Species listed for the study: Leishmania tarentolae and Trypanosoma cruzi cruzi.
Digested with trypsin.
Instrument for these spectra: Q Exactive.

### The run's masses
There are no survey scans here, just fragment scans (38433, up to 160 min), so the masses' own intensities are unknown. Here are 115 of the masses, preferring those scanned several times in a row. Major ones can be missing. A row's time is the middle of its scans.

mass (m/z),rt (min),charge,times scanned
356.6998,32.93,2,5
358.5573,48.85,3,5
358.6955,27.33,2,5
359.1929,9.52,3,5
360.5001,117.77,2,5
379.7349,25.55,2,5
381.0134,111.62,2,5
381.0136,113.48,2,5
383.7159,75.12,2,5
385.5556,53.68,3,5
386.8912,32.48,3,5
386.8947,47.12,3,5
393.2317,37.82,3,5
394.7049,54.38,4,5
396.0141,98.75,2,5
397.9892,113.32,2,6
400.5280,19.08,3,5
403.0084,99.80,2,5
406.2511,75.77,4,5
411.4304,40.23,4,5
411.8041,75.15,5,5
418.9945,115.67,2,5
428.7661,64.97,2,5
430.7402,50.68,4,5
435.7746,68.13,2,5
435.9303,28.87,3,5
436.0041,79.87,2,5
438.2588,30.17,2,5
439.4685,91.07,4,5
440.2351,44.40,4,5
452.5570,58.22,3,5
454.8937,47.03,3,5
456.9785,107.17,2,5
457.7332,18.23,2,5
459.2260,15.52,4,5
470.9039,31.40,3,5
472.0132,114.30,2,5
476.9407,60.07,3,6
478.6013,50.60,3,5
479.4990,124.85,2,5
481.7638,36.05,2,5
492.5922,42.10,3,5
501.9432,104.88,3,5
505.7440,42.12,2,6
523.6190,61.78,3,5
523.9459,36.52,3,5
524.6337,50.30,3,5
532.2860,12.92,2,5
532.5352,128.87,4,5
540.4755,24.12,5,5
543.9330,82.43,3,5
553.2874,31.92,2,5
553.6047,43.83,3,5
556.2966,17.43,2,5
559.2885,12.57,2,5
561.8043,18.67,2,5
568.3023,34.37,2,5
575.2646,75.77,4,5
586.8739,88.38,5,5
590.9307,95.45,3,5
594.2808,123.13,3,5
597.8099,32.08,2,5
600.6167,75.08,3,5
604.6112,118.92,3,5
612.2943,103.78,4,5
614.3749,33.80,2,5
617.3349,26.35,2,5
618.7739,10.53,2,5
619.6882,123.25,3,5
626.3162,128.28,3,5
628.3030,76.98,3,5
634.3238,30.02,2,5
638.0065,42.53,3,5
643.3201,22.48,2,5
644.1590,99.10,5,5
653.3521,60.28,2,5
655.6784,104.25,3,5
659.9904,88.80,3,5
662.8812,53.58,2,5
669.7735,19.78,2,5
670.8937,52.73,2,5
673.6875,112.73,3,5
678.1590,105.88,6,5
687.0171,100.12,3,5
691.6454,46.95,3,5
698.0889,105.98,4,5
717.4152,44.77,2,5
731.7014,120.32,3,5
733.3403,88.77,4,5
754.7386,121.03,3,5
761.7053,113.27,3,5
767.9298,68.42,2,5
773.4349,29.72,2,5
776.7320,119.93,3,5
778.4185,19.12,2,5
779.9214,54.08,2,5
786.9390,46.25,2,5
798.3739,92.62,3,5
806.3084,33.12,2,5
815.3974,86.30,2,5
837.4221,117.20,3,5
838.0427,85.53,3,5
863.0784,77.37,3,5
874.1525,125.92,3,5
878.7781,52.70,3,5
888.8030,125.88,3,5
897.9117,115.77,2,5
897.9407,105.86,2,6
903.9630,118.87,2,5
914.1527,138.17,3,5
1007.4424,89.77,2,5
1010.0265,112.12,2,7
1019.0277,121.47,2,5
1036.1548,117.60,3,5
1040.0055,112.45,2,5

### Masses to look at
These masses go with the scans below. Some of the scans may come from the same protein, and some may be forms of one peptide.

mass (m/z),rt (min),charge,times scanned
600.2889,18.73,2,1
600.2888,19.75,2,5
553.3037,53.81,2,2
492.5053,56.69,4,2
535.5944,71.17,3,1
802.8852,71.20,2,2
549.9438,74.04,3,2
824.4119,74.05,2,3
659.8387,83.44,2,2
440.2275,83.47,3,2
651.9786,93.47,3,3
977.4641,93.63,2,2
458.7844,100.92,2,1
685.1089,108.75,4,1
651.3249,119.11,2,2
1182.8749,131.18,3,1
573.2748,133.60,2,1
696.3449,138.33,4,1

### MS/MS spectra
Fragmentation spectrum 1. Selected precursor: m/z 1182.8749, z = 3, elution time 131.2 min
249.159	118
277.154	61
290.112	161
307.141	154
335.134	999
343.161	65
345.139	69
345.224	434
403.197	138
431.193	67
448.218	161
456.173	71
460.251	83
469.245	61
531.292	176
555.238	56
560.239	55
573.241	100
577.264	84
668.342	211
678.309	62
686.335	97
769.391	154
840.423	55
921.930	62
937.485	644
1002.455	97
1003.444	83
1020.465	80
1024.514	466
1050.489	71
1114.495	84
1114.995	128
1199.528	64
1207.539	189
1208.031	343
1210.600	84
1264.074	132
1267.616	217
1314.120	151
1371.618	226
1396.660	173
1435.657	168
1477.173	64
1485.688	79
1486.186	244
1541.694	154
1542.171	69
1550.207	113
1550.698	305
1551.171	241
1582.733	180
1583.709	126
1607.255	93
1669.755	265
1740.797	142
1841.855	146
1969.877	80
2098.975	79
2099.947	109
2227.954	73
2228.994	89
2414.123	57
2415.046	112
Explained peaks:
249.159 internal YI-CO
277.154 internal YI
307.141 a3
335.134 b3
343.161 internal QDV
345.139 internal TQD
345.224 y3
431.193 b4-NH3
448.218 b4
460.251 y4
469.245 y9++
531.292 y5
560.239 b5-NH3
577.264 b5
668.342 y6
678.309 b6
769.391 y7
840.423 y8
937.485 y9
1002.455 b9-H2O
1003.444 b9-NH3
1020.465 b9
1024.514 y10
1114.495 y21++
1114.995 y21++ 13C
1207.539 y22++
1208.031 y22++ 13C
1210.600 y11
1264.074 y23++
1267.616 y12
1396.660 y13
1477.173 y27-NH3++
1485.688 y27++
1486.186 y27++ 13C
1541.694 y28-NH3++
1550.207 y28++
1550.698 y28++ 13C
1582.733 y15
1669.755 y16
1740.797 y17
1841.855 y18
1969.877 y19
2098.975 y20
2227.954 y21
Candidate: GNYIETQDVIWEEQTASGEEGWSPATHADGLR
Assignment confidence: 0.99
Lower-ranked matches: n/a
Protein: Uncharacterized protein (C3747_136g108, A0A2V2W9E3, Trypanosoma cruzi)

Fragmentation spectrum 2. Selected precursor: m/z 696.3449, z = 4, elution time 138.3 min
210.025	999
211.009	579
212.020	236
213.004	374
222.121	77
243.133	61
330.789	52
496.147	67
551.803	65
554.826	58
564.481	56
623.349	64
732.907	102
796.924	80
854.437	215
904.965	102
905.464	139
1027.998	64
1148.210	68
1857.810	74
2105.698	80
Explained peaks:
243.133 b2
623.349 y10++
796.924 y13++
854.437 y14++
904.965 y15++
905.464 y15++ 13C
1027.998 y17++
Candidate: LESGEVLDMTDEAFGRYELELLPR
Assignment confidence: 0.90
Lower-ranked matches: n/a
Protein: Uncharacterized protein (C3747_136g108, A0A2V2W9E3, Trypanosoma cruzi)

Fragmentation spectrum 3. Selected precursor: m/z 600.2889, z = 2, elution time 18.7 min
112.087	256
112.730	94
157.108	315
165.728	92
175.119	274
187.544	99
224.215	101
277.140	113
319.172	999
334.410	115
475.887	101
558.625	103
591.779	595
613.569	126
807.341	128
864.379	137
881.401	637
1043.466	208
Explained peaks:
112.087 imm(R-NH3)
157.108 y1-H2O
175.119 y1
277.140 b2-NH3
319.172 y3
591.779 prec-NH3++
807.341 y8
864.379 b8-NH3
881.401 b8
1043.466 y10
Candidate: RHVGMNAN[+0.9840]GSR
Assignment confidence: 0.80
Lower-ranked matches: n/a
Protein: Uncharacterized protein (C3747_136g108, A0A2V2W9E3, Trypanosoma cruzi), if the peptide is right

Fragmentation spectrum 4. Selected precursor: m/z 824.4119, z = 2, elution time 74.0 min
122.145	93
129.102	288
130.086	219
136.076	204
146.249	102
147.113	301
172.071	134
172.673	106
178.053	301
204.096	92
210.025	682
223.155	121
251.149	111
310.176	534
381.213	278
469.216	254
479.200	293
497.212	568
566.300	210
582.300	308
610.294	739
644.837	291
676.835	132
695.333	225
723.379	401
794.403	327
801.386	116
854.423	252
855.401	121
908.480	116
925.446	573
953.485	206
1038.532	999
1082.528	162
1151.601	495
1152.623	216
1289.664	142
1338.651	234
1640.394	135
Explained peaks:
129.102 y1-H2O
130.086 y1-NH3
136.076 imm(Y)
147.113 y1
172.071 b2
223.155 internal HI-CO
251.149 internal HI
310.176 y2
381.213 y3
469.216 a5
479.200 b5-H2O
497.212 b5
566.300 y5
582.300 a6
610.294 b6
644.837 y11++
695.333 y6
723.379 b7
794.403 y7
854.423 b8
925.446 y8
953.485 b9
1038.532 y9
1082.528 b10
1151.601 y10
1338.651 b13
Candidate: GNTSHIIMVEGQAYK
Assignment confidence: 0.99
Lower-ranked matches: n/a
Protein: Uncharacterized protein (C3747_136g108, A0A2V2W9E3, Trypanosoma cruzi)

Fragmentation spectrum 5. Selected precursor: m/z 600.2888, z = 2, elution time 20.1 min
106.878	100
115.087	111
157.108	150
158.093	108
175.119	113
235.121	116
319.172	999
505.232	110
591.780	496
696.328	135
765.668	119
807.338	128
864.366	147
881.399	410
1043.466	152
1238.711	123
Explained peaks:
157.108 y1-H2O
158.093 y1-NH3
175.119 y1
319.172 y3
505.232 y5
591.780 prec-NH3++
807.338 y8
864.366 b8-NH3
881.399 b8
1043.466 y10
Candidate: RHVGMNAN[+0.9840]GSR
Assignment confidence: 0.99
Lower-ranked matches: n/a
Protein: Uncharacterized protein (C3747_136g108, A0A2V2W9E3, Trypanosoma cruzi)

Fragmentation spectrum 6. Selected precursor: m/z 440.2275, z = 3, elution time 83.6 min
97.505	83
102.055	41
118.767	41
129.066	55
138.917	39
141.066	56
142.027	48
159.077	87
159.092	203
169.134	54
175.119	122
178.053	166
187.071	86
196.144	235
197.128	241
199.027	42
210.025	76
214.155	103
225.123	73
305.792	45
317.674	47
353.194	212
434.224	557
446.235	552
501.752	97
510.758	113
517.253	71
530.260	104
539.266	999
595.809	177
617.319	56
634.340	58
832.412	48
Explained peaks:
102.055 imm(E)
159.077 internal GE-CO
159.092 imm(W)
175.119 y1
187.071 internal GE
214.155 a2
225.123 b2-NH3
317.674 y5++
353.194 y6++
434.224 prec-H2O+++
446.235 y7++
501.752 y8-H2O++
510.758 y8++
530.260 y9-H2O++
539.266 y9++
595.809 y10++
617.319 y5-NH3
634.340 y5
Candidate: QLGEWATAMRR
Assignment confidence: 0.99
Lower-ranked matches: n/a
Protein: Uncharacterized protein (C3747_136g108, A0A2V2W9E3, Trypanosoma cruzi)

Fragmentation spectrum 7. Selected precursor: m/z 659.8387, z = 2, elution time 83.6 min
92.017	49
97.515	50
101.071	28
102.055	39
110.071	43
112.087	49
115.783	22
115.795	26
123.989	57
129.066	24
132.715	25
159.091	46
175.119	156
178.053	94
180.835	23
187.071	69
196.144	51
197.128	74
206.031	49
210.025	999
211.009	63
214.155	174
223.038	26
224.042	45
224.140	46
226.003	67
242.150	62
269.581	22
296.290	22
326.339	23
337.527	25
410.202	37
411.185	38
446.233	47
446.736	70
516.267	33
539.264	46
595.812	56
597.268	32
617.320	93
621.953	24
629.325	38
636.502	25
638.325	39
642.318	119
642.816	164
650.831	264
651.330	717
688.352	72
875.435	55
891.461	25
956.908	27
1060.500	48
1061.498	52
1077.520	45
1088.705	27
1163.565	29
The same neutral mass as scan 6, in a different charge state and at about the same time. The peaks in common include that scan's y1, y7++, y9++ and y10++.
Explained peaks:
101.071 a1
102.055 imm(E)
112.087 imm(R-NH3)
159.091 imm(W)
175.119 y1
187.071 internal GE
214.155 a2
224.140 b2-H2O
242.150 b2
410.202 b4-H2O
411.185 b4-NH3
446.233 y7++
516.267 y4-NH3
539.264 y9++
595.812 y10++
597.268 b5-NH3
617.320 y5-NH3
650.831 prec-H2O++
651.330 prec-NH3++
688.352 y6-NH3
891.461 y7
1060.500 y9-NH3
1061.498 y9-NH3 13C
1077.520 y9
Candidate: QLGEWATAMRR
Assignment confidence: 0.90
Lower-ranked matches: n/a
Protein: Uncharacterized protein (C3747_136g108, A0A2V2W9E3, Trypanosoma cruzi)

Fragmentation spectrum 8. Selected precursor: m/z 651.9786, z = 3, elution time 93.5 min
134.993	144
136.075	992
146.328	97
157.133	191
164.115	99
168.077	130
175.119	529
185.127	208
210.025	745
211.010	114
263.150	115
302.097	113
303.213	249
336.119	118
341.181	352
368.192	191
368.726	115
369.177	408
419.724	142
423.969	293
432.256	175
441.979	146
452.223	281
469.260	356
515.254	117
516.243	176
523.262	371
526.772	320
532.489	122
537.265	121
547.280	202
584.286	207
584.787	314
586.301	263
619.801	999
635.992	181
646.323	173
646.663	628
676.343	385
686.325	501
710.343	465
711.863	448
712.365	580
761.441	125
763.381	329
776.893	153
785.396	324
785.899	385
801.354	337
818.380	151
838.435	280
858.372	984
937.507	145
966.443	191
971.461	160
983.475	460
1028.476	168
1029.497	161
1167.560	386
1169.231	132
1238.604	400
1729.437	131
Explained peaks:
136.075 imm(Y)
175.119 y1
336.119 internal GDY
452.223 y3
523.262 y4
686.325 y5
763.381 b7
801.354 y6
858.372 y7
966.443 b9-NH3
971.461 y8
983.475 b9
1028.476 y9
Candidate: NVNHALNYGIGDYAYNR
Assignment confidence: 0.50
Lower-ranked matches: NVNHAINYGIGDYAYNR - 0.50
Protein: Uncharacterized protein (C3747_136g108, A0A2V2W9E3, Trypanosoma cruzi)

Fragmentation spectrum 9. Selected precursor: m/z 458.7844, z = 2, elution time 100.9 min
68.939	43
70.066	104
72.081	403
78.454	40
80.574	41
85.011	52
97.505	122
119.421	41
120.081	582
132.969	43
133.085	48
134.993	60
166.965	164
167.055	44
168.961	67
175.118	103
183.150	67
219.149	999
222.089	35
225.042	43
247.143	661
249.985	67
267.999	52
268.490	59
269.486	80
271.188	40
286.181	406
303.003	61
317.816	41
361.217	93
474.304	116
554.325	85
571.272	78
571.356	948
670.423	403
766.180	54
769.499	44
Explained peaks:
70.066 imm(P)
72.081 imm(V)
120.081 imm(F)
175.118 y1
219.149 a2
247.143 b2
286.181 y5++
361.217 y3
474.304 y4
554.325 y5-NH3
571.356 y5
670.423 y6
769.499 y7
Candidate: FVVPLSVR
Assignment confidence: 0.99
Lower-ranked matches: n/a
Protein: Uncharacterized protein (C3747_136g108, A0A2V2W9E3, Trypanosoma cruzi)

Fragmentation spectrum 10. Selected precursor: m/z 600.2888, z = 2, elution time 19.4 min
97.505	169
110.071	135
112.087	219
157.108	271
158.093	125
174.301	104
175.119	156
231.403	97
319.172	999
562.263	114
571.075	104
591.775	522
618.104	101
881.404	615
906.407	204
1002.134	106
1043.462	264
The same precursor as scan 5. Recurring here: scan 5's b8, y1, y3 and y10.
Explained peaks:
110.071 imm(H)
112.087 imm(R-NH3)
157.108 y1-H2O
158.093 y1-NH3
175.119 y1
319.172 y3
591.775 prec-NH3++
881.404 b8
906.407 y9
1043.462 y10
Candidate: RHVGMNAN[+0.9840]GSR
Assignment confidence: 0.75
Lower-ranked matches: n/a
Protein: Uncharacterized protein (C3747_136g108, A0A2V2W9E3, Trypanosoma cruzi), if the peptide is right

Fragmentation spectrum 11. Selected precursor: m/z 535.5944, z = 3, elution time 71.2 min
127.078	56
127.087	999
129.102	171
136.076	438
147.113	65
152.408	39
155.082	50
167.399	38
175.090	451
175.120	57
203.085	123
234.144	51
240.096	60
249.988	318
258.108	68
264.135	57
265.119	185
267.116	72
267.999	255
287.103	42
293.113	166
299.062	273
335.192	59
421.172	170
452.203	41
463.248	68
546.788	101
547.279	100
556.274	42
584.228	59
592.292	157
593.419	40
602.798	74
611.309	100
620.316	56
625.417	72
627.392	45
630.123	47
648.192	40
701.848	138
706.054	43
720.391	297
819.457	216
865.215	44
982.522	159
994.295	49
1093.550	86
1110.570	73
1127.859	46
Explained peaks:
129.102 y1-H2O
136.076 imm(Y)
147.113 y1
175.090 a2
203.085 b2
234.144 y2
240.096 internal EQ-H2O
258.108 internal EQ
265.119 internal YE-CO
293.113 internal YE
335.192 y3
421.172 internal YEQ
463.248 y4
546.788 y9-H2O++
547.279 y9-NH3++
592.292 y5
611.309 y10-H2O++
620.316 y10++
701.848 y11++
720.391 y6
819.457 y7
982.522 y8
1093.550 y9-NH3
1110.570 y9
Candidate: AMYEQYVKEQTSK
Assignment confidence: 0.99
Lower-ranked matches: n/a
Protein: Uncharacterized protein (C3747_136g108, A0A2V2W9E3, Trypanosoma cruzi)

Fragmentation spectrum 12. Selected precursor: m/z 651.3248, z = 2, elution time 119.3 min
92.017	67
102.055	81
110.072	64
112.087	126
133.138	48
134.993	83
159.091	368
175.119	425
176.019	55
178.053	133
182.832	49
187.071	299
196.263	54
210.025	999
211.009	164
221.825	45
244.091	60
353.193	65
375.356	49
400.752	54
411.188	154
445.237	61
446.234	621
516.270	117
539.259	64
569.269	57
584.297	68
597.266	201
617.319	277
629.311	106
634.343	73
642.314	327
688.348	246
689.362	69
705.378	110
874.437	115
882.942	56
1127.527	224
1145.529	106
Compared with scan 6, the neutral mass is about 17.03 Da lighter. The peaks in common include scan 6's y1, y5, y6++, y7++ and y9++.
Explained peaks:
102.055 imm(E)
112.087 imm(R-NH3)
159.091 imm(W)
175.119 y1
187.071 internal GE
353.193 y6++
411.188 b4
445.237 y3-NH3
446.234 y7++
516.270 y4-NH3
539.259 y9++
569.269 a5
597.266 b5
617.319 y5-NH3
634.343 y5
642.314 prec-H2O++
688.348 y6-NH3
705.378 y6
874.437 y7-NH3
1127.527 b10
Candidate: [-17.0265]-QLGEWATAMRR
Assignment confidence: 0.99
Lower-ranked matches: n/a
Protein: Uncharacterized protein (C3747_136g108, A0A2V2W9E3, Trypanosoma cruzi)

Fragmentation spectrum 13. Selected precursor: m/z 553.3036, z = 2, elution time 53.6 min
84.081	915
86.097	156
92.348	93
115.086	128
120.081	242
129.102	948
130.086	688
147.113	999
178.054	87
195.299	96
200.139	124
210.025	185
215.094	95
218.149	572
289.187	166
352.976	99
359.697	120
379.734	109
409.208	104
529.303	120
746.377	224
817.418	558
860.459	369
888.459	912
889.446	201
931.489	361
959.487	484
Explained peaks:
84.081 imm(K-NH3)
86.097 imm(L/I)
120.081 imm(F)
129.102 y1-H2O
130.086 y1-NH3
147.113 y1
200.139 y2-H2O
218.149 y2
289.187 y3
379.734 y7++
409.208 b7++
746.377 b6
817.418 b7
860.459 a8
888.459 b8
959.487 b9
Candidate: AFERELAAAK
Assignment confidence: 0.99
Lower-ranked matches: n/a
Protein: Uncharacterized protein (C3747_136g108, A0A2V2W9E3, Trypanosoma cruzi)

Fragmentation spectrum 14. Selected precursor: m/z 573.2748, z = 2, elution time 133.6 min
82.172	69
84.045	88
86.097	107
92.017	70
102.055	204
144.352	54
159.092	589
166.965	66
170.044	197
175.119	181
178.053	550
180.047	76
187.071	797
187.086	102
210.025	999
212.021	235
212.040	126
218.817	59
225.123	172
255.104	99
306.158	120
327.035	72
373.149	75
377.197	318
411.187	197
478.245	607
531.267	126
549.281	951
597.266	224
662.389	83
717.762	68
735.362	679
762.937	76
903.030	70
Against scan 12, this peptide measures about 156.10 Da lighter. Recurring here: that scan's b4, b5 and y1. Moved by the same mass: that scan's y5 to 478.245 (y4 here), y6 to 549.281 (y5 here).
Explained peaks:
84.045 a1
86.097 imm(L/I)
102.055 imm(E)
159.092 imm(W)
175.119 y1
187.071 internal GE
225.123 b2
306.158 y2
373.149 internal GEW
377.197 y3
411.187 b4
478.245 y4
531.267 y5-H2O
549.281 y5
597.266 b5
735.362 y6
Candidate: [-17.0265]-QLGEWATAMR
Assignment confidence: 0.99
Lower-ranked matches: n/a
Protein: Uncharacterized protein (C3747_136g108, A0A2V2W9E3, Trypanosoma cruzi)

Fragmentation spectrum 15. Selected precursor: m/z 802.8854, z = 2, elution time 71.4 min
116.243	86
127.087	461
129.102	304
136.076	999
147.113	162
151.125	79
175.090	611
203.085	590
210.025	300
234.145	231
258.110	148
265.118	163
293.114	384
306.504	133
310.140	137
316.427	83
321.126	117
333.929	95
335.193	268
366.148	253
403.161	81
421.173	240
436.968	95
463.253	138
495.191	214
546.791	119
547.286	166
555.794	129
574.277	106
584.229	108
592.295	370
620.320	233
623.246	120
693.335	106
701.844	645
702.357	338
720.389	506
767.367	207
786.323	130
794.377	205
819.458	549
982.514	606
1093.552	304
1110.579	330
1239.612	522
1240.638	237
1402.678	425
The same neutral mass as scan 11, at another charge and at about the same time. The peaks in common include scan 11's y4, y5, y6, y7, y8, y9, y10++ and y11++.
Explained peaks:
129.102 y1-H2O
136.076 imm(Y)
147.113 y1
175.090 a2
203.085 b2
234.145 y2
258.110 internal EQ
265.118 internal YE-CO
293.114 internal YE
335.193 y3
366.148 b3
403.161 internal YEQ-H2O
421.173 internal YEQ
463.253 y4
495.191 b4
546.791 y9-H2O++
547.286 y9-NH3++
555.794 y9++
574.277 y5-H2O
592.295 y5
620.320 y10++
623.246 b5
693.335 y11-NH3++
701.844 y11++
720.389 y6
767.367 y12++
794.377 prec-NH3++
819.458 y7
982.514 y8
1093.552 y9-NH3
1110.579 y9
1239.612 y10
1402.678 y11
Candidate: AMYEQYVKEQTSK
Assignment confidence: 0.99
Lower-ranked matches: n/a
Protein: Uncharacterized protein (C3747_136g108, A0A2V2W9E3, Trypanosoma cruzi)

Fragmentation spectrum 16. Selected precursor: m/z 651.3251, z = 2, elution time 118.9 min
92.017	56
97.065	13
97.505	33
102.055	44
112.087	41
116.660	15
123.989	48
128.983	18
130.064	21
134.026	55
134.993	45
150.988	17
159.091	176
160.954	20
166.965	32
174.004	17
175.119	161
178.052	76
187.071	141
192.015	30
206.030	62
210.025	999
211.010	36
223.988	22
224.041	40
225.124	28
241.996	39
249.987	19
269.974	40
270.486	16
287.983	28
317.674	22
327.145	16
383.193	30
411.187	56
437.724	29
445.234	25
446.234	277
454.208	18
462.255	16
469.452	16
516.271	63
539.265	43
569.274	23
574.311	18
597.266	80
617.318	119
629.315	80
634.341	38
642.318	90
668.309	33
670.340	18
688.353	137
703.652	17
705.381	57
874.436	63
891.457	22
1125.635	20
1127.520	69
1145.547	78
The same precursor as scan 12 and at about the same time. Shared peaks include that scan's b4, b5, b10, y1, y5, y6, y7++ and y9++.
Explained peaks:
102.055 imm(E)
112.087 imm(R-NH3)
159.091 imm(W)
175.119 y1
187.071 internal GE
225.124 b2
317.674 y5++
383.193 a4
411.187 b4
437.724 y7-NH3++
445.234 y3-NH3
446.234 y7++
462.255 y3
516.271 y4-NH3
539.265 y9++
569.274 a5
597.266 b5
617.318 y5-NH3
634.341 y5
642.318 prec-H2O++
668.309 b6
688.353 y6-NH3
705.381 y6
874.436 y7-NH3
891.457 y7
1127.520 b10
Candidate: [-17.0265]-QLGEWATAMRR
Assignment confidence: 0.99
Lower-ranked matches: n/a
Protein: Uncharacterized protein (C3747_136g108, A0A2V2W9E3, Trypanosoma cruzi)

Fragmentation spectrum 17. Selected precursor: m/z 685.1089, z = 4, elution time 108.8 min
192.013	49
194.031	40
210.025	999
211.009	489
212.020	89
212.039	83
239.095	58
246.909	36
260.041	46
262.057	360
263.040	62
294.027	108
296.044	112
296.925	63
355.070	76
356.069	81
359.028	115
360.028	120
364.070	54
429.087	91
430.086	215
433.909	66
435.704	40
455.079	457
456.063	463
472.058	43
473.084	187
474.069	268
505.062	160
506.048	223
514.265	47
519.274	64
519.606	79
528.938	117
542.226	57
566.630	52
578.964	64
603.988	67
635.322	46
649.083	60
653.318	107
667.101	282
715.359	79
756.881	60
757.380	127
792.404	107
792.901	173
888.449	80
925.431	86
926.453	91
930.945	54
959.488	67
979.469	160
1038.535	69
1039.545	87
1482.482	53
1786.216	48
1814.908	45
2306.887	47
Explained peaks:
603.988 b17+++
715.359 b14-NH3++
792.404 b15++
792.901 b15++ 13C
888.449 b8
925.431 y8
959.488 b9
1038.535 y9
1039.545 y9 13C
Candidate: AFERELAAAKGNTSHIIMVEGQAYK via the M+3 peak
Assignment confidence: 0.40
Lower-ranked matches: n/a
Protein: Uncharacterized protein (C3747_136g108, A0A2V2W9E3, Trypanosoma cruzi), if the peptide is right

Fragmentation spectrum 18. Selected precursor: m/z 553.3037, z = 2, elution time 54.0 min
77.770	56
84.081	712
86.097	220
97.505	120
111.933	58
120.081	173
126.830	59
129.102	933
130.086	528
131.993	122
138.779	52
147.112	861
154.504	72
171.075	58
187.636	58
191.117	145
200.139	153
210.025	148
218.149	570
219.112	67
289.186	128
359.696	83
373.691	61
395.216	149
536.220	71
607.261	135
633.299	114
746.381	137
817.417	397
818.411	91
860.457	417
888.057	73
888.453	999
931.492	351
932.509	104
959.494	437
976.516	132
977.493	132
Same precursor as scan 13 and at about the same time. Shared peaks include that scan's b6, b7, b8, b9, y1, y2 and y3.
Explained peaks:
84.081 imm(K-NH3)
86.097 imm(L/I)
120.081 imm(F)
129.102 y1-H2O
130.086 y1-NH3
147.112 y1
191.117 a2
200.139 y2-H2O
218.149 y2
219.112 b2
289.186 y3
373.691 b6++
633.299 b5
746.381 b6
817.417 b7
860.457 a8
888.453 b8
931.492 a9
959.494 b9
Candidate: AFERELAAAK
Assignment confidence: 0.99
Lower-ranked matches: n/a
Protein: Uncharacterized protein (C3747_136g108, A0A2V2W9E3, Trypanosoma cruzi)

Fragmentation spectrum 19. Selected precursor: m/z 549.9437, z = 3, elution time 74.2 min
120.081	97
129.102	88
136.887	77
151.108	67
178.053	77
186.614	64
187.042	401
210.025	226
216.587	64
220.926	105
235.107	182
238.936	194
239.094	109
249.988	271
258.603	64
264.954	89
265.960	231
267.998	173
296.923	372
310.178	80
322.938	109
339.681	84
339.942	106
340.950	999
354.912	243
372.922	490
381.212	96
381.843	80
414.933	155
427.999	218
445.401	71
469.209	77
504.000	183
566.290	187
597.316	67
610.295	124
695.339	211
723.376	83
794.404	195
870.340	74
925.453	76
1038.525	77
The same neutral mass as scan 4, at another charge and at about the same time. The peaks in common include scan 4's b7, y2, y3, y5, y6, y7, y8 and y9.
Explained peaks:
129.102 y1-H2O
310.178 y2
381.212 y3
566.290 y5
610.295 b6
695.339 y6
723.376 b7
794.404 y7
925.453 y8
1038.525 y9
Candidate: GNTSHIIMVEGQAYK
Assignment confidence: 0.99
Lower-ranked matches: n/a
Protein: Uncharacterized protein (C3747_136g108, A0A2V2W9E3, Trypanosoma cruzi)

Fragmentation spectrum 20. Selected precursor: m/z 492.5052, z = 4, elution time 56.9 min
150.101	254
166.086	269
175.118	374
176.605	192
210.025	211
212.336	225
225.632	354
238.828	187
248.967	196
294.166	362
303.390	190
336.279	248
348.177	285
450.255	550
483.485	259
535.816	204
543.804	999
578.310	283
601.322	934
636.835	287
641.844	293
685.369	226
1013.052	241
Explained peaks:
175.118 y1
225.632 b4++
294.166 b2
348.177 b6++
450.255 b4
543.804 y10++
601.322 y11++
636.835 y12++
Candidate: RHVGMNAN[+0.9840]GSRIVSSPQR
Assignment confidence: 0.40
Lower-ranked matches: n/a
Protein: Uncharacterized protein (C3747_136g108, A0A2V2W9E3, Trypanosoma cruzi), if the peptide is right

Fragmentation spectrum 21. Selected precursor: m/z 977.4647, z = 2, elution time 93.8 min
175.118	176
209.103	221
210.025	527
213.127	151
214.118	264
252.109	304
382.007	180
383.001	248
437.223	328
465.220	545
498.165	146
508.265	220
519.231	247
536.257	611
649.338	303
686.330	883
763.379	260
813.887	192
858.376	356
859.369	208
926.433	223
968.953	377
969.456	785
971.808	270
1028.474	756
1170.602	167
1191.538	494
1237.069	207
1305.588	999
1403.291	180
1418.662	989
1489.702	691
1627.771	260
Explained peaks:
175.118 y1
209.103 internal HA
214.118 b2
252.109 internal NH
437.223 a4
465.220 b4
508.265 a5
519.231 b5-NH3
536.257 b5
649.338 b6
686.330 y5
763.379 b7
813.887 y14++
858.376 y7
926.433 b8
968.953 prec-NH3++
969.456 prec-NH3++ 13C
1028.474 y9
1191.538 y10
1305.588 y11
1418.662 y12
1489.702 y13
Candidate: NVNHALNYGIGDYAYNR
Assignment confidence: 0.50
Lower-ranked matches: NVNHAINYGIGDYAYNR - 0.50
Protein: Uncharacterized protein (C3747_136g108, A0A2V2W9E3, Trypanosoma cruzi)

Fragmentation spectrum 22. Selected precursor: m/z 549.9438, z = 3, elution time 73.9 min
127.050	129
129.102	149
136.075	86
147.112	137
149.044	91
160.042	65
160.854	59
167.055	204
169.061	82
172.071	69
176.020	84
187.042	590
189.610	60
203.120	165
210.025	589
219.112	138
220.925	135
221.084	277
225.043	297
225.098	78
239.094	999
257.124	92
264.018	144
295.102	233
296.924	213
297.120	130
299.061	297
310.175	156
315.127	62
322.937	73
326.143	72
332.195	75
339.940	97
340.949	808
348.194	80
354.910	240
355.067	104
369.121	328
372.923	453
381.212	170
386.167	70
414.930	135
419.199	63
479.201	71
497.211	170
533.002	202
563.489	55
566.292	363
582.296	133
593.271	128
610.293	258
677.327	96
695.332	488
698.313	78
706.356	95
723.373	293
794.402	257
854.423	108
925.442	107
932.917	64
The same precursor as scan 19 and at about the same time. Shared peaks include that scan's b6, b7, y2, y3, y5, y6, y7 and y8.
Explained peaks:
129.102 y1-H2O
136.075 imm(Y)
147.112 y1
172.071 b2
257.124 internal GQA
297.120 internal EGQ-H2O
310.175 y2
315.127 internal EGQ
326.143 internal TSH
381.212 y3
386.167 internal EGQA
419.199 b8-NH3++
479.201 b5-H2O
497.211 b5
566.292 y5
582.296 a6
593.271 b6-NH3
610.293 b6
677.327 y6-H2O
695.332 y6
706.356 b7-NH3
723.373 b7
794.402 y7
854.423 b8
925.442 y8
Candidate: GNTSHIIMVEGQAYK
Assignment confidence: 0.99
Lower-ranked matches: n/a
Protein: Uncharacterized protein (C3747_136g108, A0A2V2W9E3, Trypanosoma cruzi)

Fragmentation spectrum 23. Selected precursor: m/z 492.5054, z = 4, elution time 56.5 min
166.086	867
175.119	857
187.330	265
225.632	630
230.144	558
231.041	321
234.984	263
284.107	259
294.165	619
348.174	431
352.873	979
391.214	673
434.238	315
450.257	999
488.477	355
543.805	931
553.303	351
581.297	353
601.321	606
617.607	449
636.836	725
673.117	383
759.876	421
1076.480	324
Explained peaks:
175.119 y1
225.632 b4++
294.165 b2
348.174 b6++
450.257 b4
543.805 y10++
553.303 a5
581.297 b5
601.321 y11++
636.836 y12++
Candidate: RHVGMNAN[+0.9840]GSRIVSSPQR
Assignment confidence: 0.60
Lower-ranked matches: n/a
Protein: Uncharacterized protein (C3747_136g108, A0A2V2W9E3, Trypanosoma cruzi), if the peptide is right

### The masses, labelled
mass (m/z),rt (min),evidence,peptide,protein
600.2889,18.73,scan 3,RHVGMNAN[+0.9840]GSR (uncertain),"Uncharacterized protein (A0A2V2W9E3), if the peptide is right"
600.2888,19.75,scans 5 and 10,RHVGMNAN[+0.9840]GSR,Uncharacterized protein (A0A2V2W9E3)
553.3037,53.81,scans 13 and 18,AFERELAAAK,Uncharacterized protein (A0A2V2W9E3)
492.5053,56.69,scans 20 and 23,RHVGMNAN[+0.9840]GSRIVSSPQR (uncertain),"Uncharacterized protein (A0A2V2W9E3), if the peptide is right"
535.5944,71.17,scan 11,AMYEQYVKEQTSK,Uncharacterized protein (A0A2V2W9E3)
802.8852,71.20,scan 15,AMYEQYVKEQTSK,Uncharacterized protein (A0A2V2W9E3)
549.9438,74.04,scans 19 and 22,GNTSHIIMVEGQAYK,Uncharacterized protein (A0A2V2W9E3)
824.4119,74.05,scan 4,GNTSHIIMVEGQAYK,Uncharacterized protein (A0A2V2W9E3)
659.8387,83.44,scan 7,QLGEWATAMRR,Uncharacterized protein (A0A2V2W9E3)
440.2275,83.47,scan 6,QLGEWATAMRR,Uncharacterized protein (A0A2V2W9E3)
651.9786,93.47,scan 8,NVNHALNYGIGDYAYNR (I or L uncertain),Uncharacterized protein (A0A2V2W9E3)
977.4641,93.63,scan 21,NVNHALNYGIGDYAYNR (I or L uncertain),Uncharacterized protein (A0A2V2W9E3)
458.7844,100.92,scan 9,FVVPLSVR,Uncharacterized protein (A0A2V2W9E3)
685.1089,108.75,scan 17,AFERELAAAKGNTSHIIMVEGQAYK via the M+3 peak (only a guess),"Uncharacterized protein (A0A2V2W9E3), if the peptide is right"
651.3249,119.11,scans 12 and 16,[-17.0265]-QLGEWATAMRR,Uncharacterized protein (A0A2V2W9E3)
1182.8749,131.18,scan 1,GNYIETQDVIWEEQTASGEEGWSPATHADGLR,Uncharacterized protein (A0A2V2W9E3)
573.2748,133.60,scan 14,[-17.0265]-QLGEWATAMR,Uncharacterized protein (A0A2V2W9E3)
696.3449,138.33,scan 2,LESGEVLDMTDEAFGRYELELLPR,Uncharacterized protein (A0A2V2W9E3)

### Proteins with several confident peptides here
- Scans 1, 2, 4, 5, 6, 7, 8, 9, 11, 12, 13, 14, 15, 16, 18, 19, 21 and 22: 10 peptides of Uncharacterized protein (C3747_136g108, A0A2V2W9E3, Trypanosoma cruzi). These scans cover residues 692-715, 755-779, 787-867 and 876-886 of its 1175 residues. Scans 3, 10, 17, 20 and 23 may belong here too.